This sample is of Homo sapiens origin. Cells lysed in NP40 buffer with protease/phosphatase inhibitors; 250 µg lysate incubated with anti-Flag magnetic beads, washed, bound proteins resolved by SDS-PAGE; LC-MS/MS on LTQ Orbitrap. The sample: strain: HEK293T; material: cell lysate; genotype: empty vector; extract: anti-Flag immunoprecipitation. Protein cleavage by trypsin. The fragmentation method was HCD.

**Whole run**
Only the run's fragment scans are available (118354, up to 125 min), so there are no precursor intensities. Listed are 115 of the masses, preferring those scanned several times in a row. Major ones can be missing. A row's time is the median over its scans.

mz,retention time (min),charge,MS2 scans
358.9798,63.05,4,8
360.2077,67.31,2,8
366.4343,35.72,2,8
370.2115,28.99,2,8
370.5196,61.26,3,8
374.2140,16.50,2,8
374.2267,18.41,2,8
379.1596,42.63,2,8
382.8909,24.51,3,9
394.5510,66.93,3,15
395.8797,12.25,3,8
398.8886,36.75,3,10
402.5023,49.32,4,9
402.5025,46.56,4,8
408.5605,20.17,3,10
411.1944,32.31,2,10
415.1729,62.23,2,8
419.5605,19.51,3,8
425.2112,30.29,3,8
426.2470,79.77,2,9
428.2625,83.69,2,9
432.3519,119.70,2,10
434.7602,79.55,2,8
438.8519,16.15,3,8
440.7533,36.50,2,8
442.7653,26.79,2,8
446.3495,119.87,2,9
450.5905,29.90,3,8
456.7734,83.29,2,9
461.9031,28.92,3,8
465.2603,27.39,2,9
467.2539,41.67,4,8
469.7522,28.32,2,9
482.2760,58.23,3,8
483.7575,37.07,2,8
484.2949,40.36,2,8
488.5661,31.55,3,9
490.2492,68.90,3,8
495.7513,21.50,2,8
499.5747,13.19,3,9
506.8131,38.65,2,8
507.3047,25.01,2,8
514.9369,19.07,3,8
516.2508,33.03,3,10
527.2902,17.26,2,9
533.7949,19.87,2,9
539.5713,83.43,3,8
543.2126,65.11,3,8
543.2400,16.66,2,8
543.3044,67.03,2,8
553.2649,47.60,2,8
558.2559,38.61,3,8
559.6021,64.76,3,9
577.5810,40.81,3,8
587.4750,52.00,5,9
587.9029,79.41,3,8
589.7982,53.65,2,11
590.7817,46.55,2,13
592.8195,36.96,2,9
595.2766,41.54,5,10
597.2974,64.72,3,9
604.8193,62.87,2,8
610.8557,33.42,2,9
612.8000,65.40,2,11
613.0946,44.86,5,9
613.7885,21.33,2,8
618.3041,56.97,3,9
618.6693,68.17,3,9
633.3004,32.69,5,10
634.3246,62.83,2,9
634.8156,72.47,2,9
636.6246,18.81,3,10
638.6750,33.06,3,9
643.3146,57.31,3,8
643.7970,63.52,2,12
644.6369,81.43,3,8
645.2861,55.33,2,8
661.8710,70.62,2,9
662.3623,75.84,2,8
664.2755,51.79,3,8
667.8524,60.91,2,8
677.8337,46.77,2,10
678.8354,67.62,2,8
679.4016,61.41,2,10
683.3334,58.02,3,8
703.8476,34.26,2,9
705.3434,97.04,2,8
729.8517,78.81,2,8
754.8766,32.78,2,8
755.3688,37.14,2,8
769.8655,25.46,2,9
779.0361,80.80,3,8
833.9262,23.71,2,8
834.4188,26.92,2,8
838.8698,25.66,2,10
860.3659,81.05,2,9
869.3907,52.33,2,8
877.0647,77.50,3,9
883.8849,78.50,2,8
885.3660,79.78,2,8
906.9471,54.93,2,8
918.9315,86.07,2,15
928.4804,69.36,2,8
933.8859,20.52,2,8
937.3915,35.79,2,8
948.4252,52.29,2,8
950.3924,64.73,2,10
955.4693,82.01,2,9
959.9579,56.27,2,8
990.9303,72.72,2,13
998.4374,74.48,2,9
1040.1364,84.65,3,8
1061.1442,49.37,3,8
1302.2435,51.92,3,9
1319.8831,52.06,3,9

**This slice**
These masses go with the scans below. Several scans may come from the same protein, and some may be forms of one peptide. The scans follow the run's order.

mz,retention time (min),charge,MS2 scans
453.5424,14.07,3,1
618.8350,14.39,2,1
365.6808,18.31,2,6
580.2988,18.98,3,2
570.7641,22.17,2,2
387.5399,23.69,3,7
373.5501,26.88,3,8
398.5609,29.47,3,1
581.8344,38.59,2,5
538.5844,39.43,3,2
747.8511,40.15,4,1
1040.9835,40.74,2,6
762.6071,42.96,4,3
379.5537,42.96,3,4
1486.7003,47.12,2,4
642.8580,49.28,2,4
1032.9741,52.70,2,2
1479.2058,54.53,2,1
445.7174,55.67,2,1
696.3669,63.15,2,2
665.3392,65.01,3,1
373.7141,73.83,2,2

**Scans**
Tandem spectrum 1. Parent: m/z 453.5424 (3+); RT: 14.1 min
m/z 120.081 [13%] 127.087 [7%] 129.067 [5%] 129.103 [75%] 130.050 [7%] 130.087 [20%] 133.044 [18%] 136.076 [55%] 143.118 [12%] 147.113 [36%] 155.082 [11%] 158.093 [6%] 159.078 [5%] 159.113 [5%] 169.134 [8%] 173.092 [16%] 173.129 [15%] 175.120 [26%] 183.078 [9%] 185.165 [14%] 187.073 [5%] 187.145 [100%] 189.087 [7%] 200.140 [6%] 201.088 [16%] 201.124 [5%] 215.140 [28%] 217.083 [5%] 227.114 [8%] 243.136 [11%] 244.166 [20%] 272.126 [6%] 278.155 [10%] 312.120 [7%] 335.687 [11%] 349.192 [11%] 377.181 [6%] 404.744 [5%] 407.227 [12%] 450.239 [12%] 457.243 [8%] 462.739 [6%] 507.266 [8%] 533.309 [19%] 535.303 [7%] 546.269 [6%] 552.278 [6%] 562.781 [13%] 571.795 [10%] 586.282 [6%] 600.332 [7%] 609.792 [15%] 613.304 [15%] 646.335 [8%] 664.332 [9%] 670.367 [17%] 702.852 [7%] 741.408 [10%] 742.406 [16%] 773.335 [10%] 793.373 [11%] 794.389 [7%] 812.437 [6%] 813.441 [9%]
Candidate peptides: {"AKADAEC(+57.02)YTAMK": 0.99}
Protein: Erlin-2 (ERLIN2, O94905)
What each peak is:
b3-H2O++	127.09
y1-H2O	129.10
y1-NH3	130.09
immonium C(cam)	133.04
immonium Y	136.08
y1	147.11
b2	200.14
y2	278.16
y3	349.19
y4	450.24
b5	457.24
b6	586.28
y5	613.30
y6	773.34

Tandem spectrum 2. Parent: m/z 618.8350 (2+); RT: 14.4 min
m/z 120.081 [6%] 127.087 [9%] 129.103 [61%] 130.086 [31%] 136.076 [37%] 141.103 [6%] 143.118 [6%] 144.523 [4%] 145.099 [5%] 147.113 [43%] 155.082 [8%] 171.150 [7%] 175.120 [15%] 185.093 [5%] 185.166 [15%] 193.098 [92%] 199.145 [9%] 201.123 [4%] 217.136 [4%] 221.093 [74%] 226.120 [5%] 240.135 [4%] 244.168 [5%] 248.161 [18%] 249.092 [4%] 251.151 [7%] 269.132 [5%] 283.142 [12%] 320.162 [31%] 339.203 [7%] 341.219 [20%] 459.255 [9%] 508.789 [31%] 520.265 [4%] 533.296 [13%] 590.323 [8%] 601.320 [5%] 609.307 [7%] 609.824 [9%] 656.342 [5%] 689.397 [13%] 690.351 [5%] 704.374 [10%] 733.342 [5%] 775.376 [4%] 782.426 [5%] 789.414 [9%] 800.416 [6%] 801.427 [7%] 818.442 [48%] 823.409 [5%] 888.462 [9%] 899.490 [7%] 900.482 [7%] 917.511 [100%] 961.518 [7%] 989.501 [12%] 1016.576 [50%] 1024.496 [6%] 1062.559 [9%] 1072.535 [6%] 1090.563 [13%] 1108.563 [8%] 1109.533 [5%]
Candidate peptides: {"GYVVERPSTTK": 0.99}
Protein: Bcl-2-associated transcription factor 1 (BCLAF1, Q9NYF8)
What each peak is:
y1-H2O	129.10
y1-NH3	130.09
immonium Y	136.08
y1	147.11
internal VV-CO	171.15
internal PS	185.09
a2	193.10
internal VV	199.15
b2	221.09
y2	248.16
b3	320.16
y8++	459.26
y9++	508.79
y5	533.30
y10++	590.32
prec-H2O++	609.82
y6	689.40
b6	704.37
b7	801.43
y7	818.44
b8	888.46
y8-H2O	899.49
y8-NH3	900.48
y8	917.51
a9	961.52
b9	989.50
y9	1016.58
a10	1062.56
b10-H2O	1072.54
b10	1090.56

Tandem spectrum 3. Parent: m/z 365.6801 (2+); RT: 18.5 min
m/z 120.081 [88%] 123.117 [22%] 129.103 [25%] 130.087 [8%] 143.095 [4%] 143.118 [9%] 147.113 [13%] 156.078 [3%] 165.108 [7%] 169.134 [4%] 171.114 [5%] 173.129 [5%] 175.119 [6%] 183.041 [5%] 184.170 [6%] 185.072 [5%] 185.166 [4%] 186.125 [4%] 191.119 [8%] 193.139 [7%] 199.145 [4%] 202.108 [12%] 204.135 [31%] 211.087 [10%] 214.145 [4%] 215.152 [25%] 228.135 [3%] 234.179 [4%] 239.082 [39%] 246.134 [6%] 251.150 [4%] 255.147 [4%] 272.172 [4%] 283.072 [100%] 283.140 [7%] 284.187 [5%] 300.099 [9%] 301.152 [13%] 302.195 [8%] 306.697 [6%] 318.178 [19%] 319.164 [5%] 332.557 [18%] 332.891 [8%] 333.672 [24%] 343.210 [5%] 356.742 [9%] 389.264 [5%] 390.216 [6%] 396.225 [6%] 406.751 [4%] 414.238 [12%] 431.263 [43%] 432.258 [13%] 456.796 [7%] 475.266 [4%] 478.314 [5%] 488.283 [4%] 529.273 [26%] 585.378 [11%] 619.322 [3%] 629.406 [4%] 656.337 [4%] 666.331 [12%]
Candidate peptides: {"(-17.03)-QVAMNGK": 0.90}
Protein: Aspartyl aminopeptidase (DNPEP, Q9ULA0)
What each peak is:
y1-H2O	129.10
y1-NH3	130.09
y1	147.11
y2-H2O	186.13
y2	204.14
y3-NH3	301.15
y3	318.18
y6	619.32
Likely interfering peptide: FAVLHGEAPR [z=3] - y1 175.12, y2 272.17, y3 343.21, b4 431.26, y5 529.27, y6 666.33

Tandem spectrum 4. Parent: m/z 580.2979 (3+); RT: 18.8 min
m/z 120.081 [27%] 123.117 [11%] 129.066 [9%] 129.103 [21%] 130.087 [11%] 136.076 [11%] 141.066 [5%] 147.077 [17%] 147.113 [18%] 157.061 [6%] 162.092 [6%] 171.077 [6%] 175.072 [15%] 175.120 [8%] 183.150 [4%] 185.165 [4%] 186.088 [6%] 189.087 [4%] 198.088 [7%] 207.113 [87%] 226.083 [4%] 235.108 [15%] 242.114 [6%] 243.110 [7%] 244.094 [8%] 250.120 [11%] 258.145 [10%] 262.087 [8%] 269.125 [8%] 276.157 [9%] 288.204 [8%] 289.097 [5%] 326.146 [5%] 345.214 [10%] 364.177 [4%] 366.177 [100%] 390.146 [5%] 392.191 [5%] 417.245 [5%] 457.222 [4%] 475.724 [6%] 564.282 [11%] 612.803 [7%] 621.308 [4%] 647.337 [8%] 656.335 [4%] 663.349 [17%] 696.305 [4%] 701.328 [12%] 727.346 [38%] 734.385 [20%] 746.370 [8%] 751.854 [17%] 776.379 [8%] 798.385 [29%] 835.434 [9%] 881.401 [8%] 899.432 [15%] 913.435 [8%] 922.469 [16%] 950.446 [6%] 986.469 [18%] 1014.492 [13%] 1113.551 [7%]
Candidate peptides: {"N(-17.03)C(+57.02)KILLTEPPMNPTK": 0.30, "something else": 0.70}
Protein: Actin-related protein 2 (ACTR2, P61160), if the peptide is right
What each peak is:
y1-H2O	129.10
y1-NH3	130.09
y1	147.11
b4++	250.12
y3	345.21
y8++	457.22
y10++	564.28
b13++	746.37
y8	913.44
y9	1014.49

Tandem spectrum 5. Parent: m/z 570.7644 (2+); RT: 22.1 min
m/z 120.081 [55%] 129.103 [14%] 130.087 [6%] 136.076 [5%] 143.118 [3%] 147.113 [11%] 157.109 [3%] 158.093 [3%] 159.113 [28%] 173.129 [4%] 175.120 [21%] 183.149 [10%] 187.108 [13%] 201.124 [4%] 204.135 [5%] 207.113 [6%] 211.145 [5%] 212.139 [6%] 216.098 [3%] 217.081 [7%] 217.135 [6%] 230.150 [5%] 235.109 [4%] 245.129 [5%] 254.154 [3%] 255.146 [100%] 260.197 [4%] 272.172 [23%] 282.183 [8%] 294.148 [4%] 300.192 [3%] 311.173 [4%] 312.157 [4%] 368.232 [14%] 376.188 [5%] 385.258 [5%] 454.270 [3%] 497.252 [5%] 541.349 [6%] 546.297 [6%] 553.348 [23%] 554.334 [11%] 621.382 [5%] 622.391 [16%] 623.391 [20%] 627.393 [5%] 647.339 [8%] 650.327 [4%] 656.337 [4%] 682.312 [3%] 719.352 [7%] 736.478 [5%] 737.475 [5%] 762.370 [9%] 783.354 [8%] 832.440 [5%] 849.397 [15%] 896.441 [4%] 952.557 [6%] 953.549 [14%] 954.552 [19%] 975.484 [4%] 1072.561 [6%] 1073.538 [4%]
Candidate peptides: {"GSFSDTGLGDGK": 0.99}
Protein: Thyroid hormone receptor-associated protein 3 (THRAP3, Q9Y2W1)
What each peak is:
immonium F	120.08
y1-H2O	129.10
y1-NH3	130.09
y1	147.11
y2-NH3	187.11
y2	204.14
y4	376.19
y6	546.30
y7	647.34
y8	762.37
y9	849.40

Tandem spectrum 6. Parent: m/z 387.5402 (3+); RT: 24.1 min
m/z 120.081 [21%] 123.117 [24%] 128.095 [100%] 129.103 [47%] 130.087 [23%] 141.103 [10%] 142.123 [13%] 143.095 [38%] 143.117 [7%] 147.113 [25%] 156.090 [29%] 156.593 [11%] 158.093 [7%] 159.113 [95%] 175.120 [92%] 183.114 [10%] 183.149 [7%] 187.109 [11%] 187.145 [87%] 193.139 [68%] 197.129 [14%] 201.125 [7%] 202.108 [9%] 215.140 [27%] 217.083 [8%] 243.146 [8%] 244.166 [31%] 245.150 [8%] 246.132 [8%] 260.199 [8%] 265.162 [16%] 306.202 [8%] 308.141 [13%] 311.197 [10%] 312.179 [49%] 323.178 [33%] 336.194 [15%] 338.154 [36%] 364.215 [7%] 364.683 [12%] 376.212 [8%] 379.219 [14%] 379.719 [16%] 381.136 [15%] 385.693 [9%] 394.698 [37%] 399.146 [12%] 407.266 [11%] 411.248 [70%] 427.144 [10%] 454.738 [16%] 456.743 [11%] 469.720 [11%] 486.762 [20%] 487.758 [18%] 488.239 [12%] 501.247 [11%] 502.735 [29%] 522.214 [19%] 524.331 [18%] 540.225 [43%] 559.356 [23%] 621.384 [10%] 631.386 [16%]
Candidate peptides: {"SVSELPIVHR, carrying an aluminium ion in place of three protons (+23.958 Da) at an undetermined site": 0.90}
What each peak is:
y2++	156.59
y1-NH3	158.09
a2	159.11
y1	175.12
b2	187.11
y5++	311.20
y2	312.18
a4	399.15
y3	411.25
b4	427.14
y8++	487.76
b5-H2O	522.21
y4	524.33
b5	540.23
y5	621.38

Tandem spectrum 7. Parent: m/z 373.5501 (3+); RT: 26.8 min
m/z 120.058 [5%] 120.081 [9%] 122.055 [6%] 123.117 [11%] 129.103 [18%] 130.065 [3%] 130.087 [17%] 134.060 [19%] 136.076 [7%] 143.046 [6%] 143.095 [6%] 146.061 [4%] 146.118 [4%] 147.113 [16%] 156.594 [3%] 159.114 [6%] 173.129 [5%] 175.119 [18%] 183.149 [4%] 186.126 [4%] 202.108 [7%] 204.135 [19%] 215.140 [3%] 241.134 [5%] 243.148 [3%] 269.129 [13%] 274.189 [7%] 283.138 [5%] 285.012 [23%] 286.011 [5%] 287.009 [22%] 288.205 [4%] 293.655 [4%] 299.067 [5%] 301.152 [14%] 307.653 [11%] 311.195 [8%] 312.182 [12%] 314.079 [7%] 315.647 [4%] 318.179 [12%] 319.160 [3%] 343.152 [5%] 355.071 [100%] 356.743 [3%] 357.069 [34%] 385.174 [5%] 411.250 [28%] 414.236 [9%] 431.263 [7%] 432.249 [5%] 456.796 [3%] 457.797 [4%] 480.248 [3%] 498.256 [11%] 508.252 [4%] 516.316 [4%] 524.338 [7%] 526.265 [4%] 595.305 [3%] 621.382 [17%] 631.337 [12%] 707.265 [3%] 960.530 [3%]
Candidate peptides: {"S(-18.01)VSELPIVHR": 0.40, "SVS(-18.01)ELPIVHR": 0.40, "SVSE(-18.01)LPIVHR": 0.05, "something else": 0.15}
The peaks do not settle the modification site.
What each peak is (best match):
y2++	156.59
y1	175.12
y5++	311.20
y2	312.18
b4	385.17
y3	411.25
b5-H2O	480.25
b5	498.26
y4	524.34
b6	595.31
y5	621.38

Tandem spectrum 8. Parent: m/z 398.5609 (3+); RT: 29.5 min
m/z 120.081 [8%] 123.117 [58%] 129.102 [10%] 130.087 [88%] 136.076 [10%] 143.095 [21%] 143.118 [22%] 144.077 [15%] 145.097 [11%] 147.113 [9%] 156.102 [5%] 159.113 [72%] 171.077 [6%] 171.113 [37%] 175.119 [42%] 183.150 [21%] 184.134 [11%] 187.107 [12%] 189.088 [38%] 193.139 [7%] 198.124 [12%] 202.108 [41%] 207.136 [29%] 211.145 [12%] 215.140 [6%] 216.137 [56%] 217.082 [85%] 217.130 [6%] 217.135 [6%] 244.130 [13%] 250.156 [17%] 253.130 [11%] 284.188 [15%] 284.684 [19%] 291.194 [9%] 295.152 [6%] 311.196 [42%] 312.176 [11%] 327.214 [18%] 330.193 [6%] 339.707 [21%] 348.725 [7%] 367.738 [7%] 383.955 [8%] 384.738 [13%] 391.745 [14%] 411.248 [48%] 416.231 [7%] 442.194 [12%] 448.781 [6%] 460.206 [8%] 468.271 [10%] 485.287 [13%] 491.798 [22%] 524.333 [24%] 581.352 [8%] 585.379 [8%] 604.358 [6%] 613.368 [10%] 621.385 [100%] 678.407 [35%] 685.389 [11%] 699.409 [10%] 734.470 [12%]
Compared with scan 6, the neutral mass is about 33.06 Da heavier. Recurring here: that scan's y1, y2, y3, y4, y5 and y5++. Shifted by that mass: that scan's b4 to 460.21.
Candidate peptides: {"(+57.02)-SVSELPIVHR": 0.65, "SVSE(+57.02)LPIVHR": 0.10, "something else": 0.25}
The peaks do not settle the modification site.
What each peak is (best match):
y1	175.12
a2	216.14
b2	244.13
y2-NH3	295.15
y5++	311.20
y2	312.18
y6++	367.74
y3	411.25
b4-H2O	442.19
b4	460.21
y4	524.33
y5-NH3	604.36
y5	621.39
y6	734.47

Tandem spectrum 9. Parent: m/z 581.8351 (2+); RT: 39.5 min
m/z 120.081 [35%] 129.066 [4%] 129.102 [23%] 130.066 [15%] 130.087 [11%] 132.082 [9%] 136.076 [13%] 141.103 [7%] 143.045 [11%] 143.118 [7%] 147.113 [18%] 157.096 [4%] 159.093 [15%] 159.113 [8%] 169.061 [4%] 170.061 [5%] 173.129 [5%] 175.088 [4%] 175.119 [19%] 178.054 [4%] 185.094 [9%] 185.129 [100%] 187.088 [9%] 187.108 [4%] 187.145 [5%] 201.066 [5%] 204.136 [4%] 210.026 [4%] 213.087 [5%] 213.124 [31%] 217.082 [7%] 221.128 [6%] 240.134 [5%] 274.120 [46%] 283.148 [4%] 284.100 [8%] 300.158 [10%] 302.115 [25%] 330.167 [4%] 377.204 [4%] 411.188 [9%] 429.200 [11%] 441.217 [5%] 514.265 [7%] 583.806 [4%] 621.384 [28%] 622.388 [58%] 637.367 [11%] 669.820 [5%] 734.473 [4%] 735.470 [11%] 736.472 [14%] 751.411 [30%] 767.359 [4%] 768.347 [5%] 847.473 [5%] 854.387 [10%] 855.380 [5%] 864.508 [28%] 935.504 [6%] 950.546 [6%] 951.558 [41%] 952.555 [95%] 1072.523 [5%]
Against scan 6, the neutral mass is about 2.06 Da heavier. Recurring here: that scan's y1 and y5. Moved by the same mass: scan 6's b4 to 429.20.
Candidate peptides: {"(+26.02)-SVSELPIVHR": 0.60, "something else": 0.40}
What each peak is:
y1	175.12
a2	185.13
b2	213.12
b3	300.16
internal SEL	330.17
b4-H2O	411.19
b4	429.20
y5	621.38
y6	734.47
y8	950.55

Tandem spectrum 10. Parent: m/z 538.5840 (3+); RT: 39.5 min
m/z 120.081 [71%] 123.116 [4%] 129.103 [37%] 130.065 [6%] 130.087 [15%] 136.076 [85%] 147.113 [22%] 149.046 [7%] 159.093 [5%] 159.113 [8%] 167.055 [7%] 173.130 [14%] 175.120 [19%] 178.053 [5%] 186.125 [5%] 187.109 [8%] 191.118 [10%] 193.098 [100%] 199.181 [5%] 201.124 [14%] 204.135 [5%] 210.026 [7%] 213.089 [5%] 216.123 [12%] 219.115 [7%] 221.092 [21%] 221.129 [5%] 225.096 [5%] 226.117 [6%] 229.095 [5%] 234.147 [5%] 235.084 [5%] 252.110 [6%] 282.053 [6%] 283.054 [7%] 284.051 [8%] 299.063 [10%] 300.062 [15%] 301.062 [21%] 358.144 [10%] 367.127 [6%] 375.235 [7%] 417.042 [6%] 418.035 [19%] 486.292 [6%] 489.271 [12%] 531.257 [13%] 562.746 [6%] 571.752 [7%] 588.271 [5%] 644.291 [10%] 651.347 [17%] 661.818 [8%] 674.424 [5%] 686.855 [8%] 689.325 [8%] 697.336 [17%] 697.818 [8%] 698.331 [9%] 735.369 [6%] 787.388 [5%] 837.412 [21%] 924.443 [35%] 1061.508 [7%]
Candidate peptides: {"GYAFNHSADFETVR": 0.99}
Protein: Actin-related protein 2 (ACTR2, P61160)
What each peak is:
immonium F	120.08
immonium Y	136.08
internal TV-CO	173.13
y1	175.12
internal AF-CO	191.12
a2	193.10
internal TV	201.12
internal AF	219.12
b2	221.09
internal NH	252.11
y3	375.24
y9++	531.26
y10++	588.27
y5	651.35
y11++	661.82
y12++	697.34
y7	837.41
y8	924.44
y9	1061.51

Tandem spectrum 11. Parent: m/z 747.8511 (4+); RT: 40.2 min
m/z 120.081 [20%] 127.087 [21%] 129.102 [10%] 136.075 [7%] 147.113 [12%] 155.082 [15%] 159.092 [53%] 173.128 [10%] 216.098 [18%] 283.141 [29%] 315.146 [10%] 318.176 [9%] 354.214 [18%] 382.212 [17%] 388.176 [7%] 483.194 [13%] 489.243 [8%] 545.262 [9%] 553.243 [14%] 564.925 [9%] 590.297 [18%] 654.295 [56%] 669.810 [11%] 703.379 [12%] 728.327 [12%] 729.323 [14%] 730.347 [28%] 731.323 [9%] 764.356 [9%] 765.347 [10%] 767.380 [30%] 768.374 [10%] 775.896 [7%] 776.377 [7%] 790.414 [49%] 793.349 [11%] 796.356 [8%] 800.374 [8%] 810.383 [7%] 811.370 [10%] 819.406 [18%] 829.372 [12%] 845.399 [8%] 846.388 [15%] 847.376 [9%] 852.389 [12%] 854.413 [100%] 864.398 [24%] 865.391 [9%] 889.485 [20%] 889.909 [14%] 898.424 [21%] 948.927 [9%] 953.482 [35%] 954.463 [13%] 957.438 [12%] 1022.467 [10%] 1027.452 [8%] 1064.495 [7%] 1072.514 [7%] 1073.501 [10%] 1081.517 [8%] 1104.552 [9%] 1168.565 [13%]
Candidate peptides: {"GPQVYTMAPPKEEM(+31.99)TQSQVSITC(+57.02)M(+15.99)VK": 0.65, "GPQVYTM(+31.99)APPKEEMTQSQVSITC(+57.02)M(+15.99)VK": 0.15, "something else": 0.20}
The peaks do not settle the modification site.
What each peak is (best match):
a2	127.09
y1-H2O	129.10
immonium Y	136.08
y1	147.11
b2	155.08
b3	283.14
a4	354.21
b4	382.21
b5	545.26
y4	553.24
y5-CH4SO	590.30
y5	654.30
y6-CH4SO	703.38
y6	767.38
y7-CH4SO	790.41
b14++	796.36
y7	854.41
y8-CH4SO	889.49
y8	953.48
y17++	1022.47
y9-NH3	1064.50
y9	1081.52
y10	1168.57

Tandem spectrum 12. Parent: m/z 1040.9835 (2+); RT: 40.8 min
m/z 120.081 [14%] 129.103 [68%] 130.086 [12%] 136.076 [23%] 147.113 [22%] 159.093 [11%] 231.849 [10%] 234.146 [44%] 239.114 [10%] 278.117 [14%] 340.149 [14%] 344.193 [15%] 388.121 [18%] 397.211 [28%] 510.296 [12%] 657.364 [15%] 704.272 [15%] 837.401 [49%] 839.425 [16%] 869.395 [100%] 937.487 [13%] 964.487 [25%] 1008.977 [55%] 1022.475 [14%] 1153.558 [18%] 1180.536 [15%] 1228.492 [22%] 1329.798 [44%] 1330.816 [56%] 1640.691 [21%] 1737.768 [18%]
Candidate peptides: {"KNTPPTM(+15.99)DTDGSYFLYSK": 0.85, "KNTPP(+15.99)TMDTDGSYFLYSK": 0.05, "KNTP(+15.99)PTMDTDGSYFLYSK": 0.05}
The peaks do not settle the modification site.
What each peak is (best match):
immonium F	120.08
y1-H2O	129.10
y1-NH3	130.09
immonium Y	136.08
y1	147.11
y2	234.15
b3	344.19
y3	397.21
y4	510.30
y5	657.36
y15++	869.40
y8	964.49
y10	1180.54
y14	1640.69
y15	1737.77

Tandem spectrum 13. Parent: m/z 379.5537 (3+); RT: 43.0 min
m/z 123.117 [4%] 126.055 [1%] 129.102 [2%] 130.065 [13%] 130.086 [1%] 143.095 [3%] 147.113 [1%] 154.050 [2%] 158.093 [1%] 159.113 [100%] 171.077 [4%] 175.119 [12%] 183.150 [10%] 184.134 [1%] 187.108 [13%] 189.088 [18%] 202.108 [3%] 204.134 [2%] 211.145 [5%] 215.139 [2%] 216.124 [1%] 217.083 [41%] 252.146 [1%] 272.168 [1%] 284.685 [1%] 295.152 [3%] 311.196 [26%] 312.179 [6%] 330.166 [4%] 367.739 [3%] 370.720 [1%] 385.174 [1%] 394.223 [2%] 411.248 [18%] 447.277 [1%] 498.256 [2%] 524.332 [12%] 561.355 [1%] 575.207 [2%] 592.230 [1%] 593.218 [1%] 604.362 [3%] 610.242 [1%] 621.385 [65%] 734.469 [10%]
Compared with scan 6, this peptide measures about 23.96 Da lighter. The peaks in common include that scan's b2, y1, y2, y3, y4, y5 and y5++.
Candidate peptides: {"SVSELPIVHR": 0.99}
What each peak is:
y1-NH3	158.09
a2	159.11
y1	175.12
internal LP-CO	183.15
b2	187.11
internal SE-CO	189.09
internal LP	211.15
internal SE	217.08
y2-NH3	295.15
y5++	311.20
y2	312.18
internal SEL	330.17
y6++	367.74
b4-H2O	385.17
y3-NH3	394.22
y3	411.25
b5-H2O	498.26
y4	524.33
y5-NH3	604.36
y5	621.39
y6	734.47

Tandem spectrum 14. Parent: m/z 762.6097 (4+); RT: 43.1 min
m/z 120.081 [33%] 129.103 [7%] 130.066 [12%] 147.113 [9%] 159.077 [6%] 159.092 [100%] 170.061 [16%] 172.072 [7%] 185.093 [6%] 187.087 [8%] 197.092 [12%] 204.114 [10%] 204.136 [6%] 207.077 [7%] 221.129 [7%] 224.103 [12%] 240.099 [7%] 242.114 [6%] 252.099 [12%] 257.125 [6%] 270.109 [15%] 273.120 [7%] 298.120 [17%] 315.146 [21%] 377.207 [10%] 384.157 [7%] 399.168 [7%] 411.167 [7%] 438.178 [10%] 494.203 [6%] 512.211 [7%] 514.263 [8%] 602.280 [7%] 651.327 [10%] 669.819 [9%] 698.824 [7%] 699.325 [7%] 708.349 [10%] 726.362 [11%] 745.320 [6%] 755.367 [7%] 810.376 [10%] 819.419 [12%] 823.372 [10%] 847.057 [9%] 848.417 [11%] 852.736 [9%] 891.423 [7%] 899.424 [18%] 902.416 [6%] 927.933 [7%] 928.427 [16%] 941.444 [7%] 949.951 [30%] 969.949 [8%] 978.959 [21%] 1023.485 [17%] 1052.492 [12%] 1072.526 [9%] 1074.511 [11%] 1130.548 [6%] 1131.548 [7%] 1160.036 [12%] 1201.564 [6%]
Candidate peptides: {"KNWVERNSYSC(+57.02)SVVHEGLHNHHT(+27.99)TK": 0.20, "KNWVERNSYSC(+57.02)SVVHEGLHNHHTT(+27.99)K": 0.20, "something else": 0.60}
The peaks do not settle the modification site.
What each peak is (best match):
y1-H2O	129.10
y1	147.11
immonium W	159.09
y3	377.21
y4	514.26
y5	651.33
y11++	669.82
y7	902.42
y9	1072.53
y10	1201.56

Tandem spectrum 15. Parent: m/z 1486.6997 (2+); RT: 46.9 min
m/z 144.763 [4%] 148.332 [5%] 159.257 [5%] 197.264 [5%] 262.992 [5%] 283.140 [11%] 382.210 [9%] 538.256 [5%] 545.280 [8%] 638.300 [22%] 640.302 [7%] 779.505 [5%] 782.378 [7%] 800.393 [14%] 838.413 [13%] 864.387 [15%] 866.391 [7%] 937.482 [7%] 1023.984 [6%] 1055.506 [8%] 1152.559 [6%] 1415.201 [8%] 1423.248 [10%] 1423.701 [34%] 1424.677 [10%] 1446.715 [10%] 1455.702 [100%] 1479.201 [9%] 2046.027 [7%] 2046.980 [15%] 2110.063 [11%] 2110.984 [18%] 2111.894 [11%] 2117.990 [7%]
Candidate peptides: {"GPQVYTM(+15.99)APPKEEM(+15.99)TQSQVSITC(+57.02)MVK": 0.90}
What each peak is:
b3	283.14
b4	382.21
b5	545.28
y5	638.30
b8-CH4SO	800.39
y7	838.41
b8	864.39
y8	937.48
y10	1152.56

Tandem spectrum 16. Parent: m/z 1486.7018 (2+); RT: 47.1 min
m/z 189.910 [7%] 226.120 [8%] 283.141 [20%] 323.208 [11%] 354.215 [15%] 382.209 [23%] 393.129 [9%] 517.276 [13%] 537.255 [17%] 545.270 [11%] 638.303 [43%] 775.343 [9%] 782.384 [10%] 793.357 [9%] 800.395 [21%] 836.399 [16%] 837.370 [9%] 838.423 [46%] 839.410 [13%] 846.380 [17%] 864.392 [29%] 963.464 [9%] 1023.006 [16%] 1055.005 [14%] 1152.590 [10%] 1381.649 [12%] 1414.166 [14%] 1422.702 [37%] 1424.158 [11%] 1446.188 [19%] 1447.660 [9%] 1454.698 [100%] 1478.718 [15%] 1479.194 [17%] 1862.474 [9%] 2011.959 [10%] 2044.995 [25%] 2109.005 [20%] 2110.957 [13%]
The same precursor as scan 15 and at about the same time. The peaks in common include that scan's b3, b4, b5, b8, y5 and y7.
Candidate peptides: {"GPQVYTM(+15.99)APPKEEM(+15.99)TQSQVSITC(+57.02)MVK": 0.90}
What each peak is:
b3	283.14
internal PPK	323.21
a4	354.22
b4	382.21
internal TC(+57.02)M	393.13
a5	517.28
y4	537.26
b5	545.27
y5	638.30
b7-H2O	775.34
b7	793.36
b8-CH4SO	800.40
a8	836.40
y7	838.42
b8-H2O	846.38
b8	864.39
y18-CH4SO++	1023.01
y18++	1055.01
y10	1152.59
prec-CH4SO++	1454.70
y17	2011.96
y18	2109.01

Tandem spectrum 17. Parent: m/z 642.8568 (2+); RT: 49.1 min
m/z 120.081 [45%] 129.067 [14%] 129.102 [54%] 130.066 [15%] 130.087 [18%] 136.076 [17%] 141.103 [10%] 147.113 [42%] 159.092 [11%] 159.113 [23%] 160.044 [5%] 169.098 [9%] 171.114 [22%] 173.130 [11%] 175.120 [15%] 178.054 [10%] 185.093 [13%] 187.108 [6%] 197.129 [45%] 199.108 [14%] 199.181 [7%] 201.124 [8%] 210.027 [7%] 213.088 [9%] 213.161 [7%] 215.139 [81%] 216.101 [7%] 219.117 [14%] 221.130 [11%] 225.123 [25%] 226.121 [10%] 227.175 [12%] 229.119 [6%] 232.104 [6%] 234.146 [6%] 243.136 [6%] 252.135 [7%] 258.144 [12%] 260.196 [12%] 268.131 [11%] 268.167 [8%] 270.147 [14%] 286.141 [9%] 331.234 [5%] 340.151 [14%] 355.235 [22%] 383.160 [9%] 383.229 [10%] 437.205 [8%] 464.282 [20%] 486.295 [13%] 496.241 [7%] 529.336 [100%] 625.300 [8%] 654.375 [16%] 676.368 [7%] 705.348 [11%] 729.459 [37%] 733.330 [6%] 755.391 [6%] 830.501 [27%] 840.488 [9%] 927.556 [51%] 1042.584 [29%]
Candidate peptides: {"EIDPTSIPTAIK": 0.99}
Protein: Serine/Arginine-related protein 53 (RSRC1, Q96IZ7)
What each peak is:
y1-H2O	129.10
y1-NH3	130.09
y1	147.11
internal PT-CO	171.11
internal SI-CO	173.13
internal DP-CO	185.09
internal PT	199.11
internal SI	201.12
internal DP	213.09
a2	215.14
b2-H2O	225.12
internal ID	229.12
b2	243.14
internal PTA-H2O	252.14
y2	260.20
internal PTS-H2O	268.13
internal PTA	270.15
internal PTS	286.14
y3	331.23
b3-H2O	340.15
internal IPTA	383.23
b4-H2O	437.21
y9++	464.28
y5	529.34
y7	729.46
y8	830.50
y9	927.56
y10	1042.58

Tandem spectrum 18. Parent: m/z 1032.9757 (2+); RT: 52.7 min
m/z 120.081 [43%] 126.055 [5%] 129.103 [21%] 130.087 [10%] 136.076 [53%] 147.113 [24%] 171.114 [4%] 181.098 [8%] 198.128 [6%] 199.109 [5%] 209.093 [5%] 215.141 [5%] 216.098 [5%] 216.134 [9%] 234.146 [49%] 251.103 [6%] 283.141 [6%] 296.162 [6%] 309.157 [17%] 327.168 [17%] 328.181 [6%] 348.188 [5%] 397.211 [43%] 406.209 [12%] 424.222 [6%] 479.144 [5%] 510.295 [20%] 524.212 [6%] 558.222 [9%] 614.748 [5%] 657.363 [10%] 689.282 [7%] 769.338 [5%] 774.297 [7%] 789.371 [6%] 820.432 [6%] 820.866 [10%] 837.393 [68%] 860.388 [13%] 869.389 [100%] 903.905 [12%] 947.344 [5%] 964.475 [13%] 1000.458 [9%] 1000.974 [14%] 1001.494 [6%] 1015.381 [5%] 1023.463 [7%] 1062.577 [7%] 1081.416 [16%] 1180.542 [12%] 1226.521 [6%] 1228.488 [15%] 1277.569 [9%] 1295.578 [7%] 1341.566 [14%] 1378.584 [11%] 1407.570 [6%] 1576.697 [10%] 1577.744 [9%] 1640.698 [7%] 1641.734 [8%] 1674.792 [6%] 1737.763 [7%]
Against scan 12, the neutral mass is about 16.02 Da lighter. The peaks in common include scan 12's y1, y2, y3, y4, y5, y8 and y10.
Candidate peptides: {"KNTPPTMDTDGSYFLYSK": 0.90}
What each peak is:
immonium F	120.08
y1-H2O	129.10
y1-NH3	130.09
immonium Y	136.08
y1	147.11
y2-H2O	216.13
y2	234.15
internal TPP	296.16
b3-NH3	327.17
y3	397.21
b4-NH3	424.22
y4	510.30
y5	657.36
b14-H2O++	769.34
y6	820.43
y8	964.48
y10	1180.54
y11-H2O	1277.57
y11	1295.58

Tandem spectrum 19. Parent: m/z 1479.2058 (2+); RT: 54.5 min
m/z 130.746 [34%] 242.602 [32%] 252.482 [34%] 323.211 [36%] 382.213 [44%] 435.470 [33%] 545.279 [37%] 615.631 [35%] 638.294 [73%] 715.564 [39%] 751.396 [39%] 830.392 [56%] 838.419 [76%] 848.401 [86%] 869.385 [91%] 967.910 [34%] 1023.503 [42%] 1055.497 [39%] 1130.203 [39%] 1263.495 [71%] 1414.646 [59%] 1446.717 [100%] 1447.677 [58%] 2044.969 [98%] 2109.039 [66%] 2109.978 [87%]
Candidate peptides: {"GPQVYTMAPPKEEM(+15.99)TQSQVSITC(+57.02)MVK as its M+1 isotope": 0.50, "something else": 0.50}
What each peak is:
internal PPK	323.21
b4	382.21
b5	545.28
y5	638.29
y6	751.40
b8-H2O	830.39
y7	838.42
b8	848.40
prec-CH4SO++	1446.72
y18	2109.04

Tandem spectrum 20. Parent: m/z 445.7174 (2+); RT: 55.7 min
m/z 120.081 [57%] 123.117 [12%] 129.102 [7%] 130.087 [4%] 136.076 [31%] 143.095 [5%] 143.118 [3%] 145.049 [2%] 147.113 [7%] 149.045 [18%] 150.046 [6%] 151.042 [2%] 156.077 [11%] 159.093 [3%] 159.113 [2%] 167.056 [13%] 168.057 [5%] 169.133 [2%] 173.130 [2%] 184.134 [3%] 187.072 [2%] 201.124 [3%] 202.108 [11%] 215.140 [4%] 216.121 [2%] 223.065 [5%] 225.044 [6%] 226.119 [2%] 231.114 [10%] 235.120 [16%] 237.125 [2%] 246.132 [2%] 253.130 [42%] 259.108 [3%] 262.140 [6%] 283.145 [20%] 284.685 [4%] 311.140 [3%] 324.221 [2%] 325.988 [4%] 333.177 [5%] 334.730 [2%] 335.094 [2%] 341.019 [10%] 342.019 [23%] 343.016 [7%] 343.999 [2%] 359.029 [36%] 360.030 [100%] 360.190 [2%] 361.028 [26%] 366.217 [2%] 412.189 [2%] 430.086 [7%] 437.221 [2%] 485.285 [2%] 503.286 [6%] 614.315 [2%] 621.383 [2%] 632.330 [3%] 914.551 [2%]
Candidate peptides: {"(-17.03)-QFEGLADK": 0.99}
Protein: Erlin-2 (ERLIN2, O94905)
What each peak is:
immonium F	120.08
y1-H2O	129.10
y1-NH3	130.09
y1	147.11
a2	231.11
b2	259.11
y2	262.14
y3	333.18
y5	503.29
y6-H2O	614.32
y6	632.33

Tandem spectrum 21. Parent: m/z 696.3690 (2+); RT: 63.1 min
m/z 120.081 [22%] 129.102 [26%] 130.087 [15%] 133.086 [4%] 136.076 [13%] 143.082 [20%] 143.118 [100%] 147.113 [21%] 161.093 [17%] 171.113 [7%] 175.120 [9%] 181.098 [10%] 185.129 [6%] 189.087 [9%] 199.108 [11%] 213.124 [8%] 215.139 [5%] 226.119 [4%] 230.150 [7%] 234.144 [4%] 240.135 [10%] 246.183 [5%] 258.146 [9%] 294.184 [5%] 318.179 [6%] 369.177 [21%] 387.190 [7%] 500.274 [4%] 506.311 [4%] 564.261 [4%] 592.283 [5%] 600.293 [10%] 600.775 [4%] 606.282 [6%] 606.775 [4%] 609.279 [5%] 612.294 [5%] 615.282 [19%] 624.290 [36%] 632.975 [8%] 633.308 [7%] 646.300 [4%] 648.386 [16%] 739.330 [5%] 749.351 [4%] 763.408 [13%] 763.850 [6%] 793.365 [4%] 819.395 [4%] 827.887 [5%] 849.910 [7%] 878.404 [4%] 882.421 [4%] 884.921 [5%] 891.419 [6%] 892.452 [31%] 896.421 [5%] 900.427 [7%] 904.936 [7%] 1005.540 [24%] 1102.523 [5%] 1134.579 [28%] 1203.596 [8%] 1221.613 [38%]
Candidate peptides: {"(+57.02)-ISEIEDAAFLAR": 0.80, "something else": 0.20}
Protein: Erlin-2 (ERLIN2, O94905) (or a close relative), if the peptide is right
What each peak is:
immonium F	120.08
internal AA	143.08
a1	143.12
b1	171.11
y1	175.12
internal LA	185.13
a2	230.15
b2-H2O	240.14
b2	258.15
b3-H2O	369.18
b3	387.19
b4	500.27
y4	506.31
y6	648.39
y7	763.41
y8	892.45
y9	1005.54
y10	1134.58
y11-H2O	1203.60
y11	1221.61

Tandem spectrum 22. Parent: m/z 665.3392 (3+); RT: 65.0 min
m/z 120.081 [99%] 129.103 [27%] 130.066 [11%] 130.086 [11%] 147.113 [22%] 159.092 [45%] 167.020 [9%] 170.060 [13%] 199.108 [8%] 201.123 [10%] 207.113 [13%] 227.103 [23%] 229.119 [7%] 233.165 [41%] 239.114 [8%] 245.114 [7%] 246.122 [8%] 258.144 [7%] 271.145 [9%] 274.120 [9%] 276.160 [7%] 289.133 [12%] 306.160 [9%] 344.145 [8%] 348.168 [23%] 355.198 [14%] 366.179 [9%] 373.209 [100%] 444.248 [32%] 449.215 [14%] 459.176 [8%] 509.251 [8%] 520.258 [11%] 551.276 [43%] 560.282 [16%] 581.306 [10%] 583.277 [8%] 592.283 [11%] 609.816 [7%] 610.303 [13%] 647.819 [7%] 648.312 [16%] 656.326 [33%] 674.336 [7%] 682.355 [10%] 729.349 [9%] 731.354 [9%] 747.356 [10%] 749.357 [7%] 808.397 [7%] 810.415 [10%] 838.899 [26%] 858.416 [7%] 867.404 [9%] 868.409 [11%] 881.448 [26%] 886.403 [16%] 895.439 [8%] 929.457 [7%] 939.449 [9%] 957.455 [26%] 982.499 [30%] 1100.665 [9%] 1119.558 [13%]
Candidate peptides: unidentified

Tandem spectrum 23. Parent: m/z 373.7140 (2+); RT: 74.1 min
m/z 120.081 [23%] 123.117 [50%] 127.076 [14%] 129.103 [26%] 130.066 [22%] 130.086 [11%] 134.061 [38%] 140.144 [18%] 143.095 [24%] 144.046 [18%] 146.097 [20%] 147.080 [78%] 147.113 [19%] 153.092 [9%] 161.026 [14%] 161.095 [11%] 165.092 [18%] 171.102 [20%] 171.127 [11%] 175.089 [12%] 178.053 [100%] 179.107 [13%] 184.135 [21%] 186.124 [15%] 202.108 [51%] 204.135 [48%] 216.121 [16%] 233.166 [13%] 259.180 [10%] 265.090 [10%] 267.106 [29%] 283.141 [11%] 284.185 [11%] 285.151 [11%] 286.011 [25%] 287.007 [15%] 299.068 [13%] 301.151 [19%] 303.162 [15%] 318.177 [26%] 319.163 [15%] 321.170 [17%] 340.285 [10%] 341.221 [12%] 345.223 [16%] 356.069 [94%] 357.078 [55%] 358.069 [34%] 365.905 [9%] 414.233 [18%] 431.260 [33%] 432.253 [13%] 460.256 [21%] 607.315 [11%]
Candidate peptides: {"KGDKNGK": 0.90}
Protein: Transcription factor Dp-2 (TFDP2, Q14188)
What each peak is:
y1-H2O	129.10
y1-NH3	130.09
y1	147.11
b2	186.12
y2	204.14
b3-H2O	283.14
b3	301.15
y3	318.18

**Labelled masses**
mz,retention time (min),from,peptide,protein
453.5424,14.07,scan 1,AKADAEC(+57.02)YTAMK,ERLIN2
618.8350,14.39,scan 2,GYVVERPSTTK,BCLAF1
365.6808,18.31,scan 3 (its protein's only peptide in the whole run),(-17.03)-QVAMNGK,DNPEP (rests on one peptide)
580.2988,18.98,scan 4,N(-17.03)C(+57.02)KILLTEPPMNPTK (only a guess),"ACTR2, if the peptide is right"
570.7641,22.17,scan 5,GSFSDTGLGDGK,THRAP3
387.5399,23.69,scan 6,"SVSELPIVHR and an aluminium ion in place of three protons (+23.958 Da), position not fixed by the fragments",-
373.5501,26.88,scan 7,S(-18.01)VSELPIVHR (site uncertain),-
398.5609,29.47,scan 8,(+57.02)-SVSELPIVHR (uncertain),-
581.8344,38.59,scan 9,(+26.02)-SVSELPIVHR (uncertain),-
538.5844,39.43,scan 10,GYAFNHSADFETVR,ACTR2
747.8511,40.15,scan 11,GPQVYTMAPPKEEM(+31.99)TQSQVSITC(+57.02)M(+15.99)VK (site uncertain),-
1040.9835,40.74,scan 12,KNTPPTM(+15.99)DTDGSYFLYSK (site uncertain),-
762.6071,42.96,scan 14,KNWVERNSYSC(+57.02)SVVHEGLHNHHT(+27.99)TK (only a guess),-
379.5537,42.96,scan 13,SVSELPIVHR,-
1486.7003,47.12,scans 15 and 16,GPQVYTM(+15.99)APPKEEM(+15.99)TQSQVSITC(+57.02)MVK,-
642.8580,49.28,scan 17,EIDPTSIPTAIK,RSRC1
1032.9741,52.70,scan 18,KNTPPTMDTDGSYFLYSK,-
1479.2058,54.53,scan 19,GPQVYTMAPPKEEM(+15.99)TQSQVSITC(+57.02)MVK as its M+1 isotope (uncertain),-
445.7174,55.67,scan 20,(-17.03)-QFEGLADK,ERLIN2
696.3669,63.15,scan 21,(+57.02)-ISEIEDAAFLAR (uncertain),"ERLIN2 (or a close relative), if the peptide is right"
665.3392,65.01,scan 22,unknown,-
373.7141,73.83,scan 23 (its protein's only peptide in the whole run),KGDKNGK,TFDP2 (rests on one peptide)

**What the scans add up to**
- Scans 1 and 20: 2 peptides of Erlin-2 (ERLIN2, O94905). These scans cover residues 256-267 and 315-322 of its 339 residues. Scan 21 may belong here too.